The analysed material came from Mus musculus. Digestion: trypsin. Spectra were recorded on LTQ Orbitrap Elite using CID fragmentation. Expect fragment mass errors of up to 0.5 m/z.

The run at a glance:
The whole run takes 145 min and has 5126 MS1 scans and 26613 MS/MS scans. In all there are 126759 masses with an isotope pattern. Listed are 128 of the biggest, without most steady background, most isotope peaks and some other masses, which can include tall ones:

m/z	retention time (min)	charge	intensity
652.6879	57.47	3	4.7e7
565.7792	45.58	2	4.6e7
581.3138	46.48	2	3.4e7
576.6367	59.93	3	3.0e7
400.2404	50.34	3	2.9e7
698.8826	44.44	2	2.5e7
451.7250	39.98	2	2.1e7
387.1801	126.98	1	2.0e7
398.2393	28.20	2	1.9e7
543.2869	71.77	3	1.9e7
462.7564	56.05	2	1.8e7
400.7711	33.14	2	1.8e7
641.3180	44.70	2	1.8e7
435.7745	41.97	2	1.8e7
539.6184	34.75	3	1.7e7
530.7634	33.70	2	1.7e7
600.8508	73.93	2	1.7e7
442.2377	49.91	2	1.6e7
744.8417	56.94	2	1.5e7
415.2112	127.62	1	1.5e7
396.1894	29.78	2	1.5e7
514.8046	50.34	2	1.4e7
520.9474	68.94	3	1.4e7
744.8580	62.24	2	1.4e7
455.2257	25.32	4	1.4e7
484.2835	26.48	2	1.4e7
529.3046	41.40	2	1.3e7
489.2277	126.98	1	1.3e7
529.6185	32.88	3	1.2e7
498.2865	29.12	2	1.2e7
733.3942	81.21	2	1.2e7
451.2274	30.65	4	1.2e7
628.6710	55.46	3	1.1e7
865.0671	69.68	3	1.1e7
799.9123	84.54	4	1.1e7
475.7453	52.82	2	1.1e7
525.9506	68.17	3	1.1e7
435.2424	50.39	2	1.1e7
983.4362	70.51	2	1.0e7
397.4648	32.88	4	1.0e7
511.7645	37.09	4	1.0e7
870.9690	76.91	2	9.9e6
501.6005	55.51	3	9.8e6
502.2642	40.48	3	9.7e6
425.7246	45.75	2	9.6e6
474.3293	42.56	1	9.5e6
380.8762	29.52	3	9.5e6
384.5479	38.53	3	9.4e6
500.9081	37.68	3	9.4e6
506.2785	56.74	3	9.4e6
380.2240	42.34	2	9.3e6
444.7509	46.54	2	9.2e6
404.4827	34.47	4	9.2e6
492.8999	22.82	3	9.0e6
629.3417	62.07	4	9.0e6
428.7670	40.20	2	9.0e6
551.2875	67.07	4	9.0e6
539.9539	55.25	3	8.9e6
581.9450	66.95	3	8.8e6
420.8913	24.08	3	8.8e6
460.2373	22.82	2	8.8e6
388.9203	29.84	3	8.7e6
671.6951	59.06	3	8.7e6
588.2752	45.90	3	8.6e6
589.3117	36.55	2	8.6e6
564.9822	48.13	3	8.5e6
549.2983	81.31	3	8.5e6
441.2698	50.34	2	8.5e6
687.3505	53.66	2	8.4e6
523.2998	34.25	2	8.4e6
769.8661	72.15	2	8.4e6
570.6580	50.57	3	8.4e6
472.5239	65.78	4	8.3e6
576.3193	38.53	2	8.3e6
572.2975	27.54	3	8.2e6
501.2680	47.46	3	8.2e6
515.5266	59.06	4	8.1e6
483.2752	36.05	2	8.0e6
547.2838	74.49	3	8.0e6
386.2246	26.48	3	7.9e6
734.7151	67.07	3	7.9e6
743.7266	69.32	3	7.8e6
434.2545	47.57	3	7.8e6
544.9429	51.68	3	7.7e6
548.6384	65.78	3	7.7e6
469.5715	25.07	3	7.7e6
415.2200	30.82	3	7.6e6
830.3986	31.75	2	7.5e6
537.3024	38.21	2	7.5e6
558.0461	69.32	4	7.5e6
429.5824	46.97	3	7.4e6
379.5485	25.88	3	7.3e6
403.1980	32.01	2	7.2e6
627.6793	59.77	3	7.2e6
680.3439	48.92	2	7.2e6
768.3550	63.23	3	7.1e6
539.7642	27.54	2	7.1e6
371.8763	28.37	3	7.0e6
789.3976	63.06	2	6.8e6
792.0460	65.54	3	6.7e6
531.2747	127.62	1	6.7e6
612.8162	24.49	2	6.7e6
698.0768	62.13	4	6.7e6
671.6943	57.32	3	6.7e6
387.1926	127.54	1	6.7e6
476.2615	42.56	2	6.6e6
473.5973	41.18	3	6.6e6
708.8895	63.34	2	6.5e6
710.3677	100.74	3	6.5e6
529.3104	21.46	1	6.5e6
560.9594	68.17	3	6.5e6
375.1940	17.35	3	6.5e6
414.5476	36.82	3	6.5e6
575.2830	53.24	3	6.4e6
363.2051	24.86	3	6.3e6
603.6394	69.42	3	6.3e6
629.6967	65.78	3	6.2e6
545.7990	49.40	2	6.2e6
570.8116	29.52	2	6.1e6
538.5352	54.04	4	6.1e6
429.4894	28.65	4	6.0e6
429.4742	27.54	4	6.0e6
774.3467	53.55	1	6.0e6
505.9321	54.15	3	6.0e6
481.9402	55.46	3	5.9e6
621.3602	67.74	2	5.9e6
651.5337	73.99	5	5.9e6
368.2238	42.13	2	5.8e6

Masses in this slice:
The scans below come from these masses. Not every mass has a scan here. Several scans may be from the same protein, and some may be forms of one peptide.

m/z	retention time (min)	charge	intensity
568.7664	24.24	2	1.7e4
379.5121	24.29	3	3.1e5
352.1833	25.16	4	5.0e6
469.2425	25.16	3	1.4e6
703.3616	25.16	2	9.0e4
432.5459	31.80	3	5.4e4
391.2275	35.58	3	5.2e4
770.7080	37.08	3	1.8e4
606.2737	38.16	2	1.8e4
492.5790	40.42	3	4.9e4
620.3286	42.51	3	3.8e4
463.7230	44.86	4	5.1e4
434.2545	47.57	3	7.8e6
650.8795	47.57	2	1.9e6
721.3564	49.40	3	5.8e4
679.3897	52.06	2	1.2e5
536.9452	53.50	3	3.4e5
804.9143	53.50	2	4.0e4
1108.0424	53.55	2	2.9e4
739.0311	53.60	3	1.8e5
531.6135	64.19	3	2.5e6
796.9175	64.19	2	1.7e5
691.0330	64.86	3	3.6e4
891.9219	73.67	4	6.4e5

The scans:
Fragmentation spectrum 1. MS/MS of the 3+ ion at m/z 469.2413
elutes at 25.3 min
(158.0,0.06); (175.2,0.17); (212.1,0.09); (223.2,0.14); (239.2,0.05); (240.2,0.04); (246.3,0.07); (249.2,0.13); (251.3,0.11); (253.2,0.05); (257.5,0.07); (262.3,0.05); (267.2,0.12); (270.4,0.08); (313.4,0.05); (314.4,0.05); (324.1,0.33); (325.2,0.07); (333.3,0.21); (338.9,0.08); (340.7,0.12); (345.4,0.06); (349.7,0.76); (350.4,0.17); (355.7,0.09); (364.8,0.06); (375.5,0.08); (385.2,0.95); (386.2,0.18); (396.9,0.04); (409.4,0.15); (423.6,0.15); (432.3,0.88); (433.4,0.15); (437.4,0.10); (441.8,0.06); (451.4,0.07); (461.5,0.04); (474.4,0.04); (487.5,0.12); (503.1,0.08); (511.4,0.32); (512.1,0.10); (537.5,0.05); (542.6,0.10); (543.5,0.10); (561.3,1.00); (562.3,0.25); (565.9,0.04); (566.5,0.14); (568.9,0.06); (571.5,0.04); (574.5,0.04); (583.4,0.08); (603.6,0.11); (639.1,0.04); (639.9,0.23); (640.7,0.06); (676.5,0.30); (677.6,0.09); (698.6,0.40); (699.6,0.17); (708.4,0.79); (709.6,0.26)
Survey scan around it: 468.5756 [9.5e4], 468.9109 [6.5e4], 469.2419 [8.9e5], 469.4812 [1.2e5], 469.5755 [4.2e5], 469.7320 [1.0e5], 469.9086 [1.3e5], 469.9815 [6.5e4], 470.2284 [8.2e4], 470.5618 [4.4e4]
Peak identities:
175.2 → y1
333.3 → y3
432.3 → y4
561.3 → y5
698.6 → y6
349.7 → y6^2
511.4 → y8^2
568.9 → y9^2
270.4 → b2
385.2 → b3
708.4 → b5
423.6 → b6^2
253.2 → b2-NH3
386.2 → b3 iso1
433.4 → y4 iso1
562.3 → y5 iso1
699.6 → y6 iso1
Proposed peptides: {"LRDWHHEVSAR": "secure, 99%"}
Protein: PDZ and LIM domain 5 (Pdlim5, Q9CRA2)

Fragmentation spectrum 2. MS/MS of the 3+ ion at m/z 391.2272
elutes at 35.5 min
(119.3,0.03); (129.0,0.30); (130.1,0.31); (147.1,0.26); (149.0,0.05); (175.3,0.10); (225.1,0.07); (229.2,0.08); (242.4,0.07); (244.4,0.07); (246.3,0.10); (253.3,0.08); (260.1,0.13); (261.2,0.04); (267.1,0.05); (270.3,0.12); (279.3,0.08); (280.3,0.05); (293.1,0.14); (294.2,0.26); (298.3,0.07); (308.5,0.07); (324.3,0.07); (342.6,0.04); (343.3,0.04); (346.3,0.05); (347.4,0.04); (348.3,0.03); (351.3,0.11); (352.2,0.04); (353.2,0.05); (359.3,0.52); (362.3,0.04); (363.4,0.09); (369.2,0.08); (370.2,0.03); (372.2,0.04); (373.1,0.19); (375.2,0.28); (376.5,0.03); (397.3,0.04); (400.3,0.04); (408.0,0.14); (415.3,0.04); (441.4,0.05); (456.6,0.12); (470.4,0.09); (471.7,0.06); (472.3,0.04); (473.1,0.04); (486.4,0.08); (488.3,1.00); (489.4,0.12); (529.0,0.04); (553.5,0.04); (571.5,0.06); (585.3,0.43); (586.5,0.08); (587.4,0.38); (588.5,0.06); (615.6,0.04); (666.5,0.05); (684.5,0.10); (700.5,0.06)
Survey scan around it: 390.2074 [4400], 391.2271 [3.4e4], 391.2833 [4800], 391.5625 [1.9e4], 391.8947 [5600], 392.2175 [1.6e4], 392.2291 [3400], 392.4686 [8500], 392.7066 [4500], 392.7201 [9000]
Peak identities:
175.3 → y1
246.3 → y2
585.3 → y5
293.1 → y5^2
684.5 → y6
488.3 → b5
587.4 → b6
294.2 → b6^2
700.5 → b7
229.2 → y2-NH3
359.3 → b4 or y3
489.4 → b5 iso1
586.5 → y5 iso1
588.5 → b6 iso1
Proposed peptides: {"TGAEEVLLLAR": "probable, 90%", "IREGEVEVLK": "outside chance, 5%"}
The fragments do not clearly separate these candidates.
Protein: Low-density lipoprotein receptor-related protein 5 (Lrp5, Q91VN0)

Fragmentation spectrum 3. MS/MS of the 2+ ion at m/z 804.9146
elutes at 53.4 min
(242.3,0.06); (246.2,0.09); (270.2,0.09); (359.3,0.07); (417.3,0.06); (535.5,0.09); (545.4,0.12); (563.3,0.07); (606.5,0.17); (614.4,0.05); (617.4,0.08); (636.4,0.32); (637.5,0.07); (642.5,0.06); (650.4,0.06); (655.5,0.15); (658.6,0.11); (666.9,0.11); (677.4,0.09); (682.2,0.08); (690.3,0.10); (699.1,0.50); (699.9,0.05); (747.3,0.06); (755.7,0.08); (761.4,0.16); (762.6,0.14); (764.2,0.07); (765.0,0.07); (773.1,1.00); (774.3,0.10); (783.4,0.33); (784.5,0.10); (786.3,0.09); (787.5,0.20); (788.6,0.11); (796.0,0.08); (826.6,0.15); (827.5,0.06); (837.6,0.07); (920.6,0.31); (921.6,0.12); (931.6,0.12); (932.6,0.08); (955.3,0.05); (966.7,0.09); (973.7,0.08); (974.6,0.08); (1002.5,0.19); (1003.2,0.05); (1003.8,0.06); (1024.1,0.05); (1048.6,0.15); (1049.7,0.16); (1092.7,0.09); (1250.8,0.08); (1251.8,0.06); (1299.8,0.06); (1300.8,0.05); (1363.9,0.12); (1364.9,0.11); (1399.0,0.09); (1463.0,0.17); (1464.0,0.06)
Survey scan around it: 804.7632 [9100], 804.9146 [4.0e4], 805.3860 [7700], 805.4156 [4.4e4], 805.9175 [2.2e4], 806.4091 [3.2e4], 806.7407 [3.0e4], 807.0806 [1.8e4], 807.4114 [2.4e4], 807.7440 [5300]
Peak identities:
246.2 → y2
359.3 → y3
636.4 → y6
783.4 → y7
920.6 → y8
1048.6 → y10
655.5 → y12^2
699.1 → y13^2
755.7 → y14^2
826.6 → b8
973.7 → b9
1250.8 → b12
1363.9 → b13
1463.0 → b14
974.6 → y9-NH3
1002.5 → a10
796.0 → prec-H2O^2
637.5 → y6 iso1
784.5 → y7 iso1
827.5 → b8 iso1
921.6 → y8 iso1
1251.8 → b12 iso1
1364.9 → b13 iso1
1464.0 → b14 iso1
Proposed peptides: {"VLSNM(ox)GAHFGGYLVK": "secure, 99%"}
Protein: Troponin T, slow skeletal muscle (Tnnt1, O88346)

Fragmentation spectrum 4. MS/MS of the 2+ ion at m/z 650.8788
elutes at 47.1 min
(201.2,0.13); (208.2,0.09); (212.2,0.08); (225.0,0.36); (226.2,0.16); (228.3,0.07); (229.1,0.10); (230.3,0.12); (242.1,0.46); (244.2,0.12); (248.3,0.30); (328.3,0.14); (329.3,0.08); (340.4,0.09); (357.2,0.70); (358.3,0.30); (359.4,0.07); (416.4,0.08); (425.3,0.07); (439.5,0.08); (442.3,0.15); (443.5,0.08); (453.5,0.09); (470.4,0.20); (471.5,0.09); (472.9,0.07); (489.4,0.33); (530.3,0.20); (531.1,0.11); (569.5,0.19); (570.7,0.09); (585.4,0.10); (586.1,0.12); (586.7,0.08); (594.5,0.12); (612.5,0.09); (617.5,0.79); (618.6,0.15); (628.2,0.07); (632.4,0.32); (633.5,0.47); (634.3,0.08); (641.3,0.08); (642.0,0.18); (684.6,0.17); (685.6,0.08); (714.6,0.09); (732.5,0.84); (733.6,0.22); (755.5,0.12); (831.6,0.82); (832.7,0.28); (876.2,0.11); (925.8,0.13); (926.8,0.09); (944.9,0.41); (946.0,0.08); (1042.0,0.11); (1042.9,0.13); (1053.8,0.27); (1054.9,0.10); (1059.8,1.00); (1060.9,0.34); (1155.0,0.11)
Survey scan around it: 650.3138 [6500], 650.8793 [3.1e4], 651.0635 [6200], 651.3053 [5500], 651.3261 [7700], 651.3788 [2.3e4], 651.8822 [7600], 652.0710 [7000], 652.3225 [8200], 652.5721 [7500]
Peak identities:
248.3 → y2
489.4 → y4
617.5 → y5
732.5 → y6
831.6 → y7
416.4 → y7^2
944.9 → y8
472.9 → y8^2
1059.8 → y9
530.3 → y9^2
594.5 → y10^2
242.1 → b2
357.2 → b3
470.4 → b4
569.5 → b5
684.6 → b6
925.8 → b8
1053.8 → b9
230.3 → y2-H2O
340.4 → b3-NH3
453.5 → b4-NH3
442.3 → a4
642.0 → prec-H2O^2
618.6 → y5 iso1
685.6 → b6 iso1
733.6 → y6 iso1
832.7 → y7 iso1
926.8 → b8 iso1
946.0 → y8 iso1
1054.9 → b9 iso1
1060.9 → y9 iso1
Proposed peptides: {"LQDLVDKLQTK": "secure, 99%"}
Protein: Myosin-4 (Myh4, Q5SX39)

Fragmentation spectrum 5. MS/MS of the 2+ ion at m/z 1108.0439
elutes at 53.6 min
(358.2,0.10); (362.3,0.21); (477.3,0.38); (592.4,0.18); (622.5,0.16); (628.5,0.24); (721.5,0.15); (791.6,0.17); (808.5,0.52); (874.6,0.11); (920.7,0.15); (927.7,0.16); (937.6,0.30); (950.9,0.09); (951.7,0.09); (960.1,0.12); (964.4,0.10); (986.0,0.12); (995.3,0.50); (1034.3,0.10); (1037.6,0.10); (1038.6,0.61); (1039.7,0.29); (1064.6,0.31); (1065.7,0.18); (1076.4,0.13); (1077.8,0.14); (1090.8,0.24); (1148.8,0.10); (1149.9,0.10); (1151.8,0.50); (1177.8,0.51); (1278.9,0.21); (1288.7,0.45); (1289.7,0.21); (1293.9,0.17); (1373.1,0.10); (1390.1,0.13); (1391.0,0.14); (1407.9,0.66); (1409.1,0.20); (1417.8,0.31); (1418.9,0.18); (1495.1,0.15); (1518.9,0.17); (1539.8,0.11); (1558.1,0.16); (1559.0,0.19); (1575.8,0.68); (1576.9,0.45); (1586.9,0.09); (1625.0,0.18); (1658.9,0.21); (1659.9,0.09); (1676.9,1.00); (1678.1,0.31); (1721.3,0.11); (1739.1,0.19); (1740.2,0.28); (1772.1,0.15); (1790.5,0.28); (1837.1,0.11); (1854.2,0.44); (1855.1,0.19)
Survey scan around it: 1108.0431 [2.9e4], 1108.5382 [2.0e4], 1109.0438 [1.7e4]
Peak identities:
362.3 → y3
477.3 → y4
592.4 → y5
721.5 → y6
808.5 → y7
937.6 → y8
1038.6 → y9
1151.8 → y10
1288.7 → y11
1417.8 → y12
1518.9 → y13
1575.8 → y14
1676.9 → y15
995.3 → y18^2
927.7 → b9
1064.6 → b10
1177.8 → b11
1278.9 → b12
1407.9 → b13
1495.1 → b14
1739.1 → b16
1854.2 → b17
1658.9 → y15-H2O
622.5 → b6-H2O
1391.0 → b13-NH3
1837.1 → b17-NH3
1149.9 → a11
1039.7 → y9 iso1
1065.7 → b10 iso1
1289.7 → y11 iso1
1409.1 → b13 iso1
1418.9 → y12 iso1
1576.9 → y14 iso1
1659.9 → y15-H2O iso1
1678.1 → y15 iso1
1855.1 → b17 iso1
Proposed peptides: {"ILAQITGTEHLTESEN(deam)DNTK": "probable, 95%"}
Protein: PDZ and LIM domain 5 (Pdlim5, Q9CRA2)

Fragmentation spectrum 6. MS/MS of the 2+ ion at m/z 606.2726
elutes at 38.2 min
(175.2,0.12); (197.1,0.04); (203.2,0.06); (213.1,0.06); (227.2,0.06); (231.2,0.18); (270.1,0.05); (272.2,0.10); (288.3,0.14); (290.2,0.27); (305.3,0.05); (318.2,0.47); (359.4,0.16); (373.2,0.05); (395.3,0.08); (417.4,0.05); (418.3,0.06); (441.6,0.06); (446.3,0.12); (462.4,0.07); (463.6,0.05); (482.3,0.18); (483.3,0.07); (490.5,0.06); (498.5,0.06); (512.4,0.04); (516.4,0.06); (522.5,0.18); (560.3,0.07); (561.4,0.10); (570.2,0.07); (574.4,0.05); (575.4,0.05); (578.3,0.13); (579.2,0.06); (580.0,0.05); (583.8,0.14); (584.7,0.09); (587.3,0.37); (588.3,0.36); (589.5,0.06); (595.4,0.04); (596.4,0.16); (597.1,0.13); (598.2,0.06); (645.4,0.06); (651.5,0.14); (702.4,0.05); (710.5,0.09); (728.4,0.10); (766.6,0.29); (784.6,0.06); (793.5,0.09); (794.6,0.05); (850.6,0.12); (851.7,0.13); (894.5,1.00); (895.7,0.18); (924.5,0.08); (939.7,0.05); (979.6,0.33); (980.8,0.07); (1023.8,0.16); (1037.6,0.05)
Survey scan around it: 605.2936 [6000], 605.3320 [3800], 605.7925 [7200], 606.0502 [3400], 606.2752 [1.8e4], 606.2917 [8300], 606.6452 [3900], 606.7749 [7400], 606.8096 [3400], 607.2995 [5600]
Peak identities:
175.2 → y1
288.3 → y2
359.4 → y3
522.5 → y4
651.5 → y5
766.6 → y6
894.5 → y7
1023.8 → y8
512.4 → y8^2
318.2 → b2
446.3 → b3
561.4 → b4
924.5 → b7
1037.6 → b8
290.2 → a2
418.3 → a3
Proposed peptides: {"(cam)-MEQDEYALR": "favoured, 70%", "M(cam)EQDEYALR": "outside chance, 15%"}
Too few site-determining ions to place the modification firmly.
Protein: Trifunctional enzyme subunit beta, mitochondrial (Hadhb, Q99JY0)

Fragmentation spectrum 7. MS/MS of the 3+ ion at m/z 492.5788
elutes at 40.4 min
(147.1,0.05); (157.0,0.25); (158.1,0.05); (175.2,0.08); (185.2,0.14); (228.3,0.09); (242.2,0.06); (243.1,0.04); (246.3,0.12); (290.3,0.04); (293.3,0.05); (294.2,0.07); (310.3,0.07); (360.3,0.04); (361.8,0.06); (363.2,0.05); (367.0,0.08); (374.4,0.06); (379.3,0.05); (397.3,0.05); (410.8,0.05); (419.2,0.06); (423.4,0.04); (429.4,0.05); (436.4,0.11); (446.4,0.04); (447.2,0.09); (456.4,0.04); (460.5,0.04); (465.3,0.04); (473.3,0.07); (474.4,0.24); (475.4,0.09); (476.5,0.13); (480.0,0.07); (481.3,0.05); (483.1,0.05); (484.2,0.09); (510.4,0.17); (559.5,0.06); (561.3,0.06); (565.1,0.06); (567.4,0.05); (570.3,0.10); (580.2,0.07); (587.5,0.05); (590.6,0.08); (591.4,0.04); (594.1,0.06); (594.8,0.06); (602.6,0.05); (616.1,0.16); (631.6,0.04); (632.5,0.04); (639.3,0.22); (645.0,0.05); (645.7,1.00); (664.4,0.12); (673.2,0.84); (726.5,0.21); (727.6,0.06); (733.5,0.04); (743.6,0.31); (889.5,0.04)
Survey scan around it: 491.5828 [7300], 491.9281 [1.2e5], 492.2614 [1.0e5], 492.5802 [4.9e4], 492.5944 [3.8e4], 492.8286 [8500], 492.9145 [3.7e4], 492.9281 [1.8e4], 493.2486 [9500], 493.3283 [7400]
Peak identities:
147.1 → y1
310.3 → y2
423.4 → y3
510.4 → y4
639.3 → y5
726.5 → y6
889.5 → y7
616.1 → y10^2
673.2 → y11^2
246.3 → b2
374.4 → b3
473.3 → b4
587.5 → b5
294.2 → b5^2
419.2 → b7^2
484.2 → b8^2
293.3 → y2-NH3
436.4 → y7-H2O^2
570.3 → b5-NH3
367.0 → b6-H2O^2
228.3 → b4-H2O^2 or b2-H2O
727.6 → y6 iso1
Proposed peptides: {"MNKVNYSESLYK": "secure, 99%"}
Protein: Nebulin (Neb, A0A571BF58)

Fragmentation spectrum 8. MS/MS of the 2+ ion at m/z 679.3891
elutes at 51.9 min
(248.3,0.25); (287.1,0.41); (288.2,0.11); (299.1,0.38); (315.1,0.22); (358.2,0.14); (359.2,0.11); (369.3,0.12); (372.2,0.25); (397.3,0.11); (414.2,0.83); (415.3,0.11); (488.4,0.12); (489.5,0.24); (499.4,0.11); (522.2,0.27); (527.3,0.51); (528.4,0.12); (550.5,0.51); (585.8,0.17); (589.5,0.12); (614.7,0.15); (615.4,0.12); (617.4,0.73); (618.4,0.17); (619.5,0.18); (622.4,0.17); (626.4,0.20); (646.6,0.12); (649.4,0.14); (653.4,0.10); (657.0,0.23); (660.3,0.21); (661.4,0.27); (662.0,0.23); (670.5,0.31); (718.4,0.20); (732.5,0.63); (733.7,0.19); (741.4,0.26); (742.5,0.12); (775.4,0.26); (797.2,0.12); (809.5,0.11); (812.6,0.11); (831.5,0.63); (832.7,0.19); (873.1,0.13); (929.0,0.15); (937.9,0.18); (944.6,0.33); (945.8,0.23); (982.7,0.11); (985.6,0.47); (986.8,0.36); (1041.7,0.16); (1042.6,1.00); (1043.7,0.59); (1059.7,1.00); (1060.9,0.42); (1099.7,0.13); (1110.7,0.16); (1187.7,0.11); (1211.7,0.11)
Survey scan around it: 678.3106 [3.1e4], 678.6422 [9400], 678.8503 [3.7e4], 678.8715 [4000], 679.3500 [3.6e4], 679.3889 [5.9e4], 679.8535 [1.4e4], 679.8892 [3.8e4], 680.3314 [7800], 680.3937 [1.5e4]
Against scan 4, this peptide measures about 57.02 Da heavier. Shared peaks include scan 4's y2, y5, y6, y7, y8 and y9. Moved by the same mass: scan 4's b2 to 299.1, b3 to 414.2, b4 to 527.3, b5 to 626.4, b6 to 741.4.
Peak identities:
248.3 → y2
617.4 → y5
732.5 → y6
831.5 → y7
944.6 → y8
1059.7 → y9
1187.7 → y10
299.1 → b2
414.2 → b3
527.3 → b4
626.4 → b5
741.4 → b6
982.7 → b8
1110.7 → b9
1211.7 → b10
1041.7 → y9-H2O
1042.6 → y9-NH3
397.3 → b3-NH3
670.5 → prec-H2O^2
415.3 → b3 iso1
528.4 → b4 iso1
618.4 → y5 iso1
733.7 → y6 iso1
742.5 → b6 iso1
832.7 → y7 iso1
945.8 → y8 iso1
1043.7 → y9-NH3 iso1
Proposed peptides: {"(cam)-LQDLVDKLQTK": "favoured, 70%"}
Protein: Myosin-4 (Myh4, Q5SX39), if the peptide is right

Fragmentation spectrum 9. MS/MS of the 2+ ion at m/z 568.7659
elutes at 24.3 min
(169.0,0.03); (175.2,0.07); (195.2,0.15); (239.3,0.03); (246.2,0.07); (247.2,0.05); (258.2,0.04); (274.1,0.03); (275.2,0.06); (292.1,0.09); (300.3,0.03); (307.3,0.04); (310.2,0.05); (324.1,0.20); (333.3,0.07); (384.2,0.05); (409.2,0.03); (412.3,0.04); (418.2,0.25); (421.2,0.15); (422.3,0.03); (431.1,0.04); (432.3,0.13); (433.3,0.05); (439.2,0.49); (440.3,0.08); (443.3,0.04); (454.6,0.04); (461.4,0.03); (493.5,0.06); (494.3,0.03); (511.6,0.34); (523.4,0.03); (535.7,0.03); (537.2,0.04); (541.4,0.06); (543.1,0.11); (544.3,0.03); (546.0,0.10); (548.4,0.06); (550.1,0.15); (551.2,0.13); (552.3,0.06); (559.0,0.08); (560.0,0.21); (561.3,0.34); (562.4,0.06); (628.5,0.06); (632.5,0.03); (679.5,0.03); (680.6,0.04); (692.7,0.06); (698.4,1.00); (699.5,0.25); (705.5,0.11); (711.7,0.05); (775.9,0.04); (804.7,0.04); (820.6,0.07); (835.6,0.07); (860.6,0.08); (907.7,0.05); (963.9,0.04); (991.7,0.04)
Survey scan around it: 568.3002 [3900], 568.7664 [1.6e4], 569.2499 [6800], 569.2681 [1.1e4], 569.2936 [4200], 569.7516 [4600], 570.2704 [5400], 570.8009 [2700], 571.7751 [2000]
Compared with scan 1, this peptide measures about 269.18 Da lighter. Recurring here: scan 1's y1, y3, y4, y5, y6 and y8^2. Moved by the same mass: scan 1's b5 to 439.2 (b3 here).
Peak identities:
175.2 → y1
246.2 → y2
333.3 → y3
432.3 → y4
561.3 → y5
698.4 → y6
835.6 → y7
418.2 → y7^2
511.6 → y8^2
439.2 → b3
705.5 → b5
544.3 → y5-NH3
421.2 → b3-H2O
274.1 → a2
560.0 → prec-H2O^2
422.3 → b3-H2O iso1
433.3 → y4 iso1
440.3 → b3 iso1
562.4 → y5 iso1
699.5 → y6 iso1
Proposed peptides: {"DWHHEVSAR": "secure, 99%"}
Protein: PDZ and LIM domain 5 (Pdlim5, Q9CRA2)

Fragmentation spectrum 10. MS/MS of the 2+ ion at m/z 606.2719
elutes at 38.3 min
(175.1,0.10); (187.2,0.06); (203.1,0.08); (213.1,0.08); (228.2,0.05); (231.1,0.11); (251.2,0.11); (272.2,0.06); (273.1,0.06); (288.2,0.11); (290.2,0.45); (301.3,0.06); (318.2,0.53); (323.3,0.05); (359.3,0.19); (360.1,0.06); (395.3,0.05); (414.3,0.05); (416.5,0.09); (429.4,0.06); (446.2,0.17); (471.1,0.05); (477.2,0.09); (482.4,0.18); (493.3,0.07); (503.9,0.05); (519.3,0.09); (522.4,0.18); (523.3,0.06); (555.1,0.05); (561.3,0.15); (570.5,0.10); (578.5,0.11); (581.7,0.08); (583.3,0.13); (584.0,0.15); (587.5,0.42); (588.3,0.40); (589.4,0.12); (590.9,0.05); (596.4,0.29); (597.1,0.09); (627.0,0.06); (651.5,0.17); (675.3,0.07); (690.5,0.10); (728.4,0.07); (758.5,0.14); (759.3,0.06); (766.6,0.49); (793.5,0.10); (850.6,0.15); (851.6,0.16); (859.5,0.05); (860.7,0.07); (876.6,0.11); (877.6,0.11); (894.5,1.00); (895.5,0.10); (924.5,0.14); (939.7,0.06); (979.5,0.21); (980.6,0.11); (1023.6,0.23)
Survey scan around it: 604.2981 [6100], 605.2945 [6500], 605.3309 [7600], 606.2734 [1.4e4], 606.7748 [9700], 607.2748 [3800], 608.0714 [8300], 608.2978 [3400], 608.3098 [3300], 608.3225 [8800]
Peak identities:
175.1 → y1
288.2 → y2
359.3 → y3
522.4 → y4
651.5 → y5
766.6 → y6
894.5 → y7
1023.6 → y8
318.2 → b2
446.2 → b3
561.3 → b4
690.5 → b5
924.5 → b7
876.6 → y7-H2O
429.4 → b3-NH3
290.2 → a2
360.1 → y3 iso1
523.3 → y4 iso1
895.5 → y7 iso1
Proposed peptides: {"(cam)-MEQDEYALR": "favoured, 75%", "M(cam)EQDEYALR": "outside chance, 10%"}
Too few site-determining ions to place the modification firmly.
Protein: Trifunctional enzyme subunit beta, mitochondrial (Hadhb, Q99JY0)

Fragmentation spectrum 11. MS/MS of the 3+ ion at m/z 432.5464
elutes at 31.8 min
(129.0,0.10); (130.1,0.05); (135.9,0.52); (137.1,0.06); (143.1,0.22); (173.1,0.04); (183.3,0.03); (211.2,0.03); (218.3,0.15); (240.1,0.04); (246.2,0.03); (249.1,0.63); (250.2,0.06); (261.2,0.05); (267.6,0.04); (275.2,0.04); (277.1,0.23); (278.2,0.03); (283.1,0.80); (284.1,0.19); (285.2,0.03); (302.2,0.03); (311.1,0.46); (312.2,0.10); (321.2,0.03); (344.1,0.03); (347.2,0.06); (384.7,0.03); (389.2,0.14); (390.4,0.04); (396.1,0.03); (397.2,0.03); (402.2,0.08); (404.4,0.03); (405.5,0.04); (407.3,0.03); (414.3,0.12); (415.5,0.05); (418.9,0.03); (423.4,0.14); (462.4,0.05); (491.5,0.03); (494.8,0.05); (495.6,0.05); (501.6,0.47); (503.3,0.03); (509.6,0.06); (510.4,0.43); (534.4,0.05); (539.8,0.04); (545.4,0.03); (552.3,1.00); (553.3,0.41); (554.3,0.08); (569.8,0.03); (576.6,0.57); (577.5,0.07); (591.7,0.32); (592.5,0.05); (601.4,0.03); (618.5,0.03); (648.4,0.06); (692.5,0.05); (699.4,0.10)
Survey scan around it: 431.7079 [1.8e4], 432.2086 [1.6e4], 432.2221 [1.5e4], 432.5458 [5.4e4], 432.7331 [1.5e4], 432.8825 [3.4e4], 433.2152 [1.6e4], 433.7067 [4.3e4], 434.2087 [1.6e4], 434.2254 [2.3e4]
Peak identities:
218.3 → y2
347.2 → y3
510.4 → y8^2
591.7 → y9^2
277.1 → b2
129.0 → y1-H2O
249.1 → a2
135.9 → imm. Y
Proposed peptides: {"LYQKDWDEAK": "probable, 90%"}
Protein: Nebulin (Neb, A0A571BF58)

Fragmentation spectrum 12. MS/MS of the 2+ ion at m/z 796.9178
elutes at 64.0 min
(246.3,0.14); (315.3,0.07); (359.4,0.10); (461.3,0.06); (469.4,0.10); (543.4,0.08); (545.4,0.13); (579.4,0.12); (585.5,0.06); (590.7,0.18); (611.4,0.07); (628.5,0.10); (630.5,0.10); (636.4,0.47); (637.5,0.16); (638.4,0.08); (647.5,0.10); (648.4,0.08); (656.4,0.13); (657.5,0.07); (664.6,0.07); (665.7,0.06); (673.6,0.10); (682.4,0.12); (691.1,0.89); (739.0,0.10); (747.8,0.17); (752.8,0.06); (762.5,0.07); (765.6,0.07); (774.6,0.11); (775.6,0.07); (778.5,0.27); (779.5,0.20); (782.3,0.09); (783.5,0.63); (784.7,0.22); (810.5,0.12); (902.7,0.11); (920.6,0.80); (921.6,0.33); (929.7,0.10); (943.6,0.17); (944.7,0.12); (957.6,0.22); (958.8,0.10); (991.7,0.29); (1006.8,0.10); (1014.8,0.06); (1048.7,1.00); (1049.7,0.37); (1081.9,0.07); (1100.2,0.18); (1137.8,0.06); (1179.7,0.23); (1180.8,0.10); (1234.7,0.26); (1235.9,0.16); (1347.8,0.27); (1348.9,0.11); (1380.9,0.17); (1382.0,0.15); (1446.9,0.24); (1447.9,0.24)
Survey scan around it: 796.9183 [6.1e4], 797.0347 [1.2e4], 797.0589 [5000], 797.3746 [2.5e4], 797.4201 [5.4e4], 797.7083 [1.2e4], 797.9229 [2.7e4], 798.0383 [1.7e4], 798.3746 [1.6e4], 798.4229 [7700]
Against scan 3, the neutral mass is about 15.99 Da lighter. Recurring here: scan 3's y2, y3, y6, y7, y8 and y10. Moved by the same mass: that scan's b8 to 810.5, b9 to 957.6, b12 to 1234.7, b13 to 1347.8, b14 to 1446.9.
Peak identities:
246.3 → y2
359.4 → y3
579.4 → y5
636.4 → y6
783.5 → y7
920.6 → y8
991.7 → y9
1048.7 → y10
1179.7 → y11
647.5 → y12^2
1380.9 → y13
691.1 → y13^2
545.4 → b5
810.5 → b8
957.6 → b9
1014.8 → b10
1234.7 → b12
1347.8 → b13
1446.9 → b14
765.6 → y7-H2O
585.5 → b6-NH3
656.4 → b7-NH3
637.5 → y6 iso1
657.5 → b7-NH3 iso1
784.7 → y7 iso1
921.6 → y8 iso1
958.8 → b9 iso1
1049.7 → y10 iso1
1180.8 → y11 iso1
1235.9 → b12 iso1
1348.9 → b13 iso1
1382.0 → y13 iso1
1447.9 → b14 iso1
Proposed peptides: {"VLSNMGAHFGGYLVK": "secure, 99%"}
Protein: Troponin T, slow skeletal muscle (Tnnt1, O88346)

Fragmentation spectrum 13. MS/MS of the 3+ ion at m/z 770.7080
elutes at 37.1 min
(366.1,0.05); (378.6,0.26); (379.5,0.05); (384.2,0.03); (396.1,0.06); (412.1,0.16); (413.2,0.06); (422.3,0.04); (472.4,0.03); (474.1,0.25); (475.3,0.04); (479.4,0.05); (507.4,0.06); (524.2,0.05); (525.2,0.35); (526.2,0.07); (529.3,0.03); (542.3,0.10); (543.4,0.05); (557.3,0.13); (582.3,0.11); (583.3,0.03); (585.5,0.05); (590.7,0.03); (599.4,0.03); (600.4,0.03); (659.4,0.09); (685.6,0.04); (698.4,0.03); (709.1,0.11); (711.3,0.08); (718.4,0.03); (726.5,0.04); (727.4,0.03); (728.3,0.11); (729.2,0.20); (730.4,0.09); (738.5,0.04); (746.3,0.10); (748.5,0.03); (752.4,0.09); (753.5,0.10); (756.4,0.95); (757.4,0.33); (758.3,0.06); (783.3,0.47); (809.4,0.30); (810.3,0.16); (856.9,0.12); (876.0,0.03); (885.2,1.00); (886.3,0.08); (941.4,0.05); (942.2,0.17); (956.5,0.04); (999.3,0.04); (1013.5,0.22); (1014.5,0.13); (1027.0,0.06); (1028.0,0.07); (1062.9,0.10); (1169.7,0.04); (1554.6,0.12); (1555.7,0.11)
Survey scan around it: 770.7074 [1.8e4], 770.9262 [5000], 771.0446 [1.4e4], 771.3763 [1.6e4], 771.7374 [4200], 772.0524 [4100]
Peak identities:
474.1 → y4
659.4 → y6
756.4 → y7
378.6 → y7^2
1169.7 → y12
726.5 → y15^2
783.3 → y16^2
856.9 → y17^2
885.2 → y18^2
941.4 → y19^2
1027.0 → y21^2
1062.9 → y22^2
709.1 → y22^3
542.3 → b6
599.4 → b7
746.3 → b8
1013.5 → b11
1554.6 → b17
876.0 → y18-H2O^2
412.1 → b5-NH3
524.2 → b6-H2O
525.2 → b6-NH3
582.3 → b7-NH3
728.3 → b8-H2O
729.2 → b8-NH3
711.3 → b16-H2O^2
413.2 → b5-NH3 iso1
475.3 → y4 iso1
526.2 → b6-NH3 iso1
583.3 → b7-NH3 iso1
730.4 → b8-NH3 iso1
757.4 → y7 iso1
1014.5 → b11 iso1
1555.7 → b17 iso1
Proposed peptides: {"GEAGNIGFP(ox)GPKGPSGDPGKP(ox)GER": "uncertain, 40%"}
Protein: Collagen alpha-2(I) chain (Col1a2, Q01149), if the peptide is right

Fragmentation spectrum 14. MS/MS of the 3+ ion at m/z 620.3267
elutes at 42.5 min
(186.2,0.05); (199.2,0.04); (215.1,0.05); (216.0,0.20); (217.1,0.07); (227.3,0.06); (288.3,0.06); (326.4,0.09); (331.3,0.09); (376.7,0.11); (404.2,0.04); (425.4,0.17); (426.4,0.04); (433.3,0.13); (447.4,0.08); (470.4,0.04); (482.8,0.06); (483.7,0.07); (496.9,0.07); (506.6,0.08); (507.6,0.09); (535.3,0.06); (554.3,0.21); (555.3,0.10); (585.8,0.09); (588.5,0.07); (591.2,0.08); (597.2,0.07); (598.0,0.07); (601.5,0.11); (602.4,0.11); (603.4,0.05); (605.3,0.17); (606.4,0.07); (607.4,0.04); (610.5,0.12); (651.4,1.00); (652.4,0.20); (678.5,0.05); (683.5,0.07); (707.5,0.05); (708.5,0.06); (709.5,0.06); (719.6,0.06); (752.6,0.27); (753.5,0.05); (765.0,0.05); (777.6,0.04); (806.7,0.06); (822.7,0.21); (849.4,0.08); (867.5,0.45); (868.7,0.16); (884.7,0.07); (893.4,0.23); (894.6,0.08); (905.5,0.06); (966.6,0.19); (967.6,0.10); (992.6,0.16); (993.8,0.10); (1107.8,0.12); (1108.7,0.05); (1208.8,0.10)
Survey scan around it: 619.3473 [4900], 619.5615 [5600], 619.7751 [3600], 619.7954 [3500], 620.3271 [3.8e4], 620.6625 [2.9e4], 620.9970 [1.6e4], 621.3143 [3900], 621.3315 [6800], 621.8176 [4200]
Peak identities:
288.3 → y2
425.4 → y3
651.4 → y5
326.4 → y5^2
752.6 → y6
867.5 → y7
966.6 → y8
765.0 → y13^2
822.7 → y14^2
216.0 → b2
331.3 → b3
707.5 → b6
893.4 → b8
447.4 → b8^2
992.6 → b9
496.9 → b9^2
1107.8 → b10
1208.8 → b11
605.3 → b11^2
849.4 → y7-H2O
199.2 → b2-NH3
588.5 → b5-H2O
554.3 → y4 or b10^2
426.4 → y3 iso1
652.4 → y5 iso1
753.5 → y6 iso1
894.6 → b8 iso1
967.6 → y8 iso1
993.8 → b9 iso1
1108.7 → b10 iso1
Proposed peptides: {"SKDKFTSVVDTPEHLR": "secure, 99%"}
Protein: Nebulin (Neb, A0A571BF58)

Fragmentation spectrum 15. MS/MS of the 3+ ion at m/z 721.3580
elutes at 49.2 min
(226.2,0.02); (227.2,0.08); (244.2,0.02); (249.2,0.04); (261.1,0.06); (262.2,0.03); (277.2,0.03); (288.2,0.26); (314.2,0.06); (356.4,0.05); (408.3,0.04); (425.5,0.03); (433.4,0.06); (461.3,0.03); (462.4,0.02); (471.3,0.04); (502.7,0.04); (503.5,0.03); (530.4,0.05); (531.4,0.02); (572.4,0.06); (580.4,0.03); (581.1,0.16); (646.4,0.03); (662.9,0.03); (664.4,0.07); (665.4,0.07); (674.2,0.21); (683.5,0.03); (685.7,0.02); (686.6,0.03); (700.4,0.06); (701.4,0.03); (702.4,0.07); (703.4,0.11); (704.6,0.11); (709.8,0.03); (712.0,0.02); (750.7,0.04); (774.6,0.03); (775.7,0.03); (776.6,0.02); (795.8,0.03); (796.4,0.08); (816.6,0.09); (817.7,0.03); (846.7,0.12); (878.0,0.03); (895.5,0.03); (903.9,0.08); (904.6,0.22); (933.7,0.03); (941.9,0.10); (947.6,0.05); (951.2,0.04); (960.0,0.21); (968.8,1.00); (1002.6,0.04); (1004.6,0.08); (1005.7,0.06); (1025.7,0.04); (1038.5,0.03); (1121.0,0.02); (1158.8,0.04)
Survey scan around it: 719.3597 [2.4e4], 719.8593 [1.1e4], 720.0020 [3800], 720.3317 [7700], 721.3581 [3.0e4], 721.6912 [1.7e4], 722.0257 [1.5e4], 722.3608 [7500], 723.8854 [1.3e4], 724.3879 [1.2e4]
Peak identities:
1004.6 → y9
581.1 → y10^2
674.2 → y11^2
846.7 → y14^2
903.9 → y15^2
968.8 → y16^2
227.2 → b2
356.4 → b3
471.3 → b4
572.4 → b5
816.6 → b7
1002.6 → b8
1158.8 → b9
951.2 → b16^2
244.2 → y2-H2O
817.7 → b7 iso1
1005.7 → y9 iso1
Proposed peptides: {"LIEDTEDWRPRTGTTQ(deam)SR": "uncertain, 40%", "LIEDTEDWRPR(cit)TGTTQSR": "outside chance, 35%", "LIEDTEDWR(cit)PRTGTTQSR": "outside chance, 10%"}
Too few site-determining ions to place the modification firmly.
Protein: PDZ and LIM domain 5 (Pdlim5, Q9CRA2)

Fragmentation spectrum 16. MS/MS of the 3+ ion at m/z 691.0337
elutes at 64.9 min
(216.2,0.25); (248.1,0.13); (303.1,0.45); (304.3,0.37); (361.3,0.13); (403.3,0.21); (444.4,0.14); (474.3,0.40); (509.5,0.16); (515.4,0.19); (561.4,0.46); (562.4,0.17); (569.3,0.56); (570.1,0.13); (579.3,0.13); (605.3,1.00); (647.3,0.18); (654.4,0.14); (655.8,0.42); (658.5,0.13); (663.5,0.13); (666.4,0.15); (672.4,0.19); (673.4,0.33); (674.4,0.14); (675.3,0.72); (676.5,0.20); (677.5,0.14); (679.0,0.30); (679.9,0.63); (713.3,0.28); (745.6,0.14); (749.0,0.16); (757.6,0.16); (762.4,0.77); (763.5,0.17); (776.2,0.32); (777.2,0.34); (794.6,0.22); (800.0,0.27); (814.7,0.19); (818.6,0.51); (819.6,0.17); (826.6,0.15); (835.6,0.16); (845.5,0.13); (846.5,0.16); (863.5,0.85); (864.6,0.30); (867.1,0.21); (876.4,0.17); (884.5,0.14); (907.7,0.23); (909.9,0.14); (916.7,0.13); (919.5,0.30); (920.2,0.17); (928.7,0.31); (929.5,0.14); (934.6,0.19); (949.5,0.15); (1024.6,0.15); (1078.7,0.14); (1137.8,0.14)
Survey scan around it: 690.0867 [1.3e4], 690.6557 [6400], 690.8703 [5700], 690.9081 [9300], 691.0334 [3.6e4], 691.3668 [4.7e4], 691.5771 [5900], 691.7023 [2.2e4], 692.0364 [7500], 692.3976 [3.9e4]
Peak identities:
403.3 → y3
474.3 → y4
561.4 → y5
675.3 → y6
762.4 → y7
863.5 → y8
679.9 → y13^2
814.7 → y15^2
928.7 → y17^2
216.2 → b2
713.3 → b6
1024.6 → b9
569.3 → b10^2
605.3 → b11^2
655.8 → b12^2
884.5 → b17^2
949.5 → b18^2
845.5 → y8-H2O
515.4 → y10-H2O^2
303.1 → a3
562.4 → y5 iso1
676.5 → y6 iso1
763.5 → y7 iso1
864.6 → y8 iso1
Proposed peptides: {"NTDLLRPVDLATSNSAVER": "secure, 99%"}
Protein: Ankyrin repeat and SOCS box protein 5 (Asb5, Q9D1A4)

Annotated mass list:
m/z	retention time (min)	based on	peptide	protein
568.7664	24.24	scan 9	DWHHEVSAR	Pdlim5
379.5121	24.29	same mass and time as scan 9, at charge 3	DWHHEVSAR	Pdlim5
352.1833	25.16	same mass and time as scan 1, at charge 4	LRDWHHEVSAR	Pdlim5
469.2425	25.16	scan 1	LRDWHHEVSAR	Pdlim5
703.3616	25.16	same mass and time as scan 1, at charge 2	LRDWHHEVSAR	Pdlim5
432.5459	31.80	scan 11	LYQKDWDEAK	Neb
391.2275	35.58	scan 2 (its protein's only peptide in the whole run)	TGAEEVLLLAR	Lrp5 (rests on one peptide)
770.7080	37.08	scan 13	GEAGNIGFP(ox)GPKGPSGDPGKP(ox)GER (only a guess)	Col1a2, if the peptide is right
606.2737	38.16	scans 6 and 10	(cam)-MEQDEYALR (site uncertain)	Hadhb
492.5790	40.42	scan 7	MNKVNYSESLYK	Neb
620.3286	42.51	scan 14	SKDKFTSVVDTPEHLR	Neb
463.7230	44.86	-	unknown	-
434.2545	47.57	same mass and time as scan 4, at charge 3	LQDLVDKLQTK	Myh4
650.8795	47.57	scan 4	LQDLVDKLQTK	Myh4
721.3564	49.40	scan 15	LIEDTEDWRPRTGTTQ(deam)SR (site uncertain)	Pdlim5
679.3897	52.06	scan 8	(cam)-LQDLVDKLQTK (uncertain)	Myh4, if the peptide is right
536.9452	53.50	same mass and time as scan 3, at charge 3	VLSNM(ox)GAHFGGYLVK	Tnnt1
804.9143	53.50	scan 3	VLSNM(ox)GAHFGGYLVK	Tnnt1
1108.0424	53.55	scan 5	ILAQITGTEHLTESEN(deam)DNTK	Pdlim5
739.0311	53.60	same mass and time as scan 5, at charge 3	ILAQITGTEHLTESEN(deam)DNTK	Pdlim5
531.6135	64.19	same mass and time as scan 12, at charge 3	VLSNMGAHFGGYLVK	Tnnt1
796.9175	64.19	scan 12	VLSNMGAHFGGYLVK	Tnnt1
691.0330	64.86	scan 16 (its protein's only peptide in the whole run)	NTDLLRPVDLATSNSAVER	Asb5 (rests on one peptide)
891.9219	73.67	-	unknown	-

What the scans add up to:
- Scans 1, 5, 9 and 15: 4 peptides of PDZ and LIM domain 5 (Pdlim5, Q9CRA2). These scans cover residues 141-158, 162-181 and 199-209 of its 214 residues.
- Scans 7, 11 and 14: 3 peptides of Nebulin (Neb, A0A571BF58). These scans cover residues 2986-2997, 4210-4219 and 6207-6222 of its 7523 residues.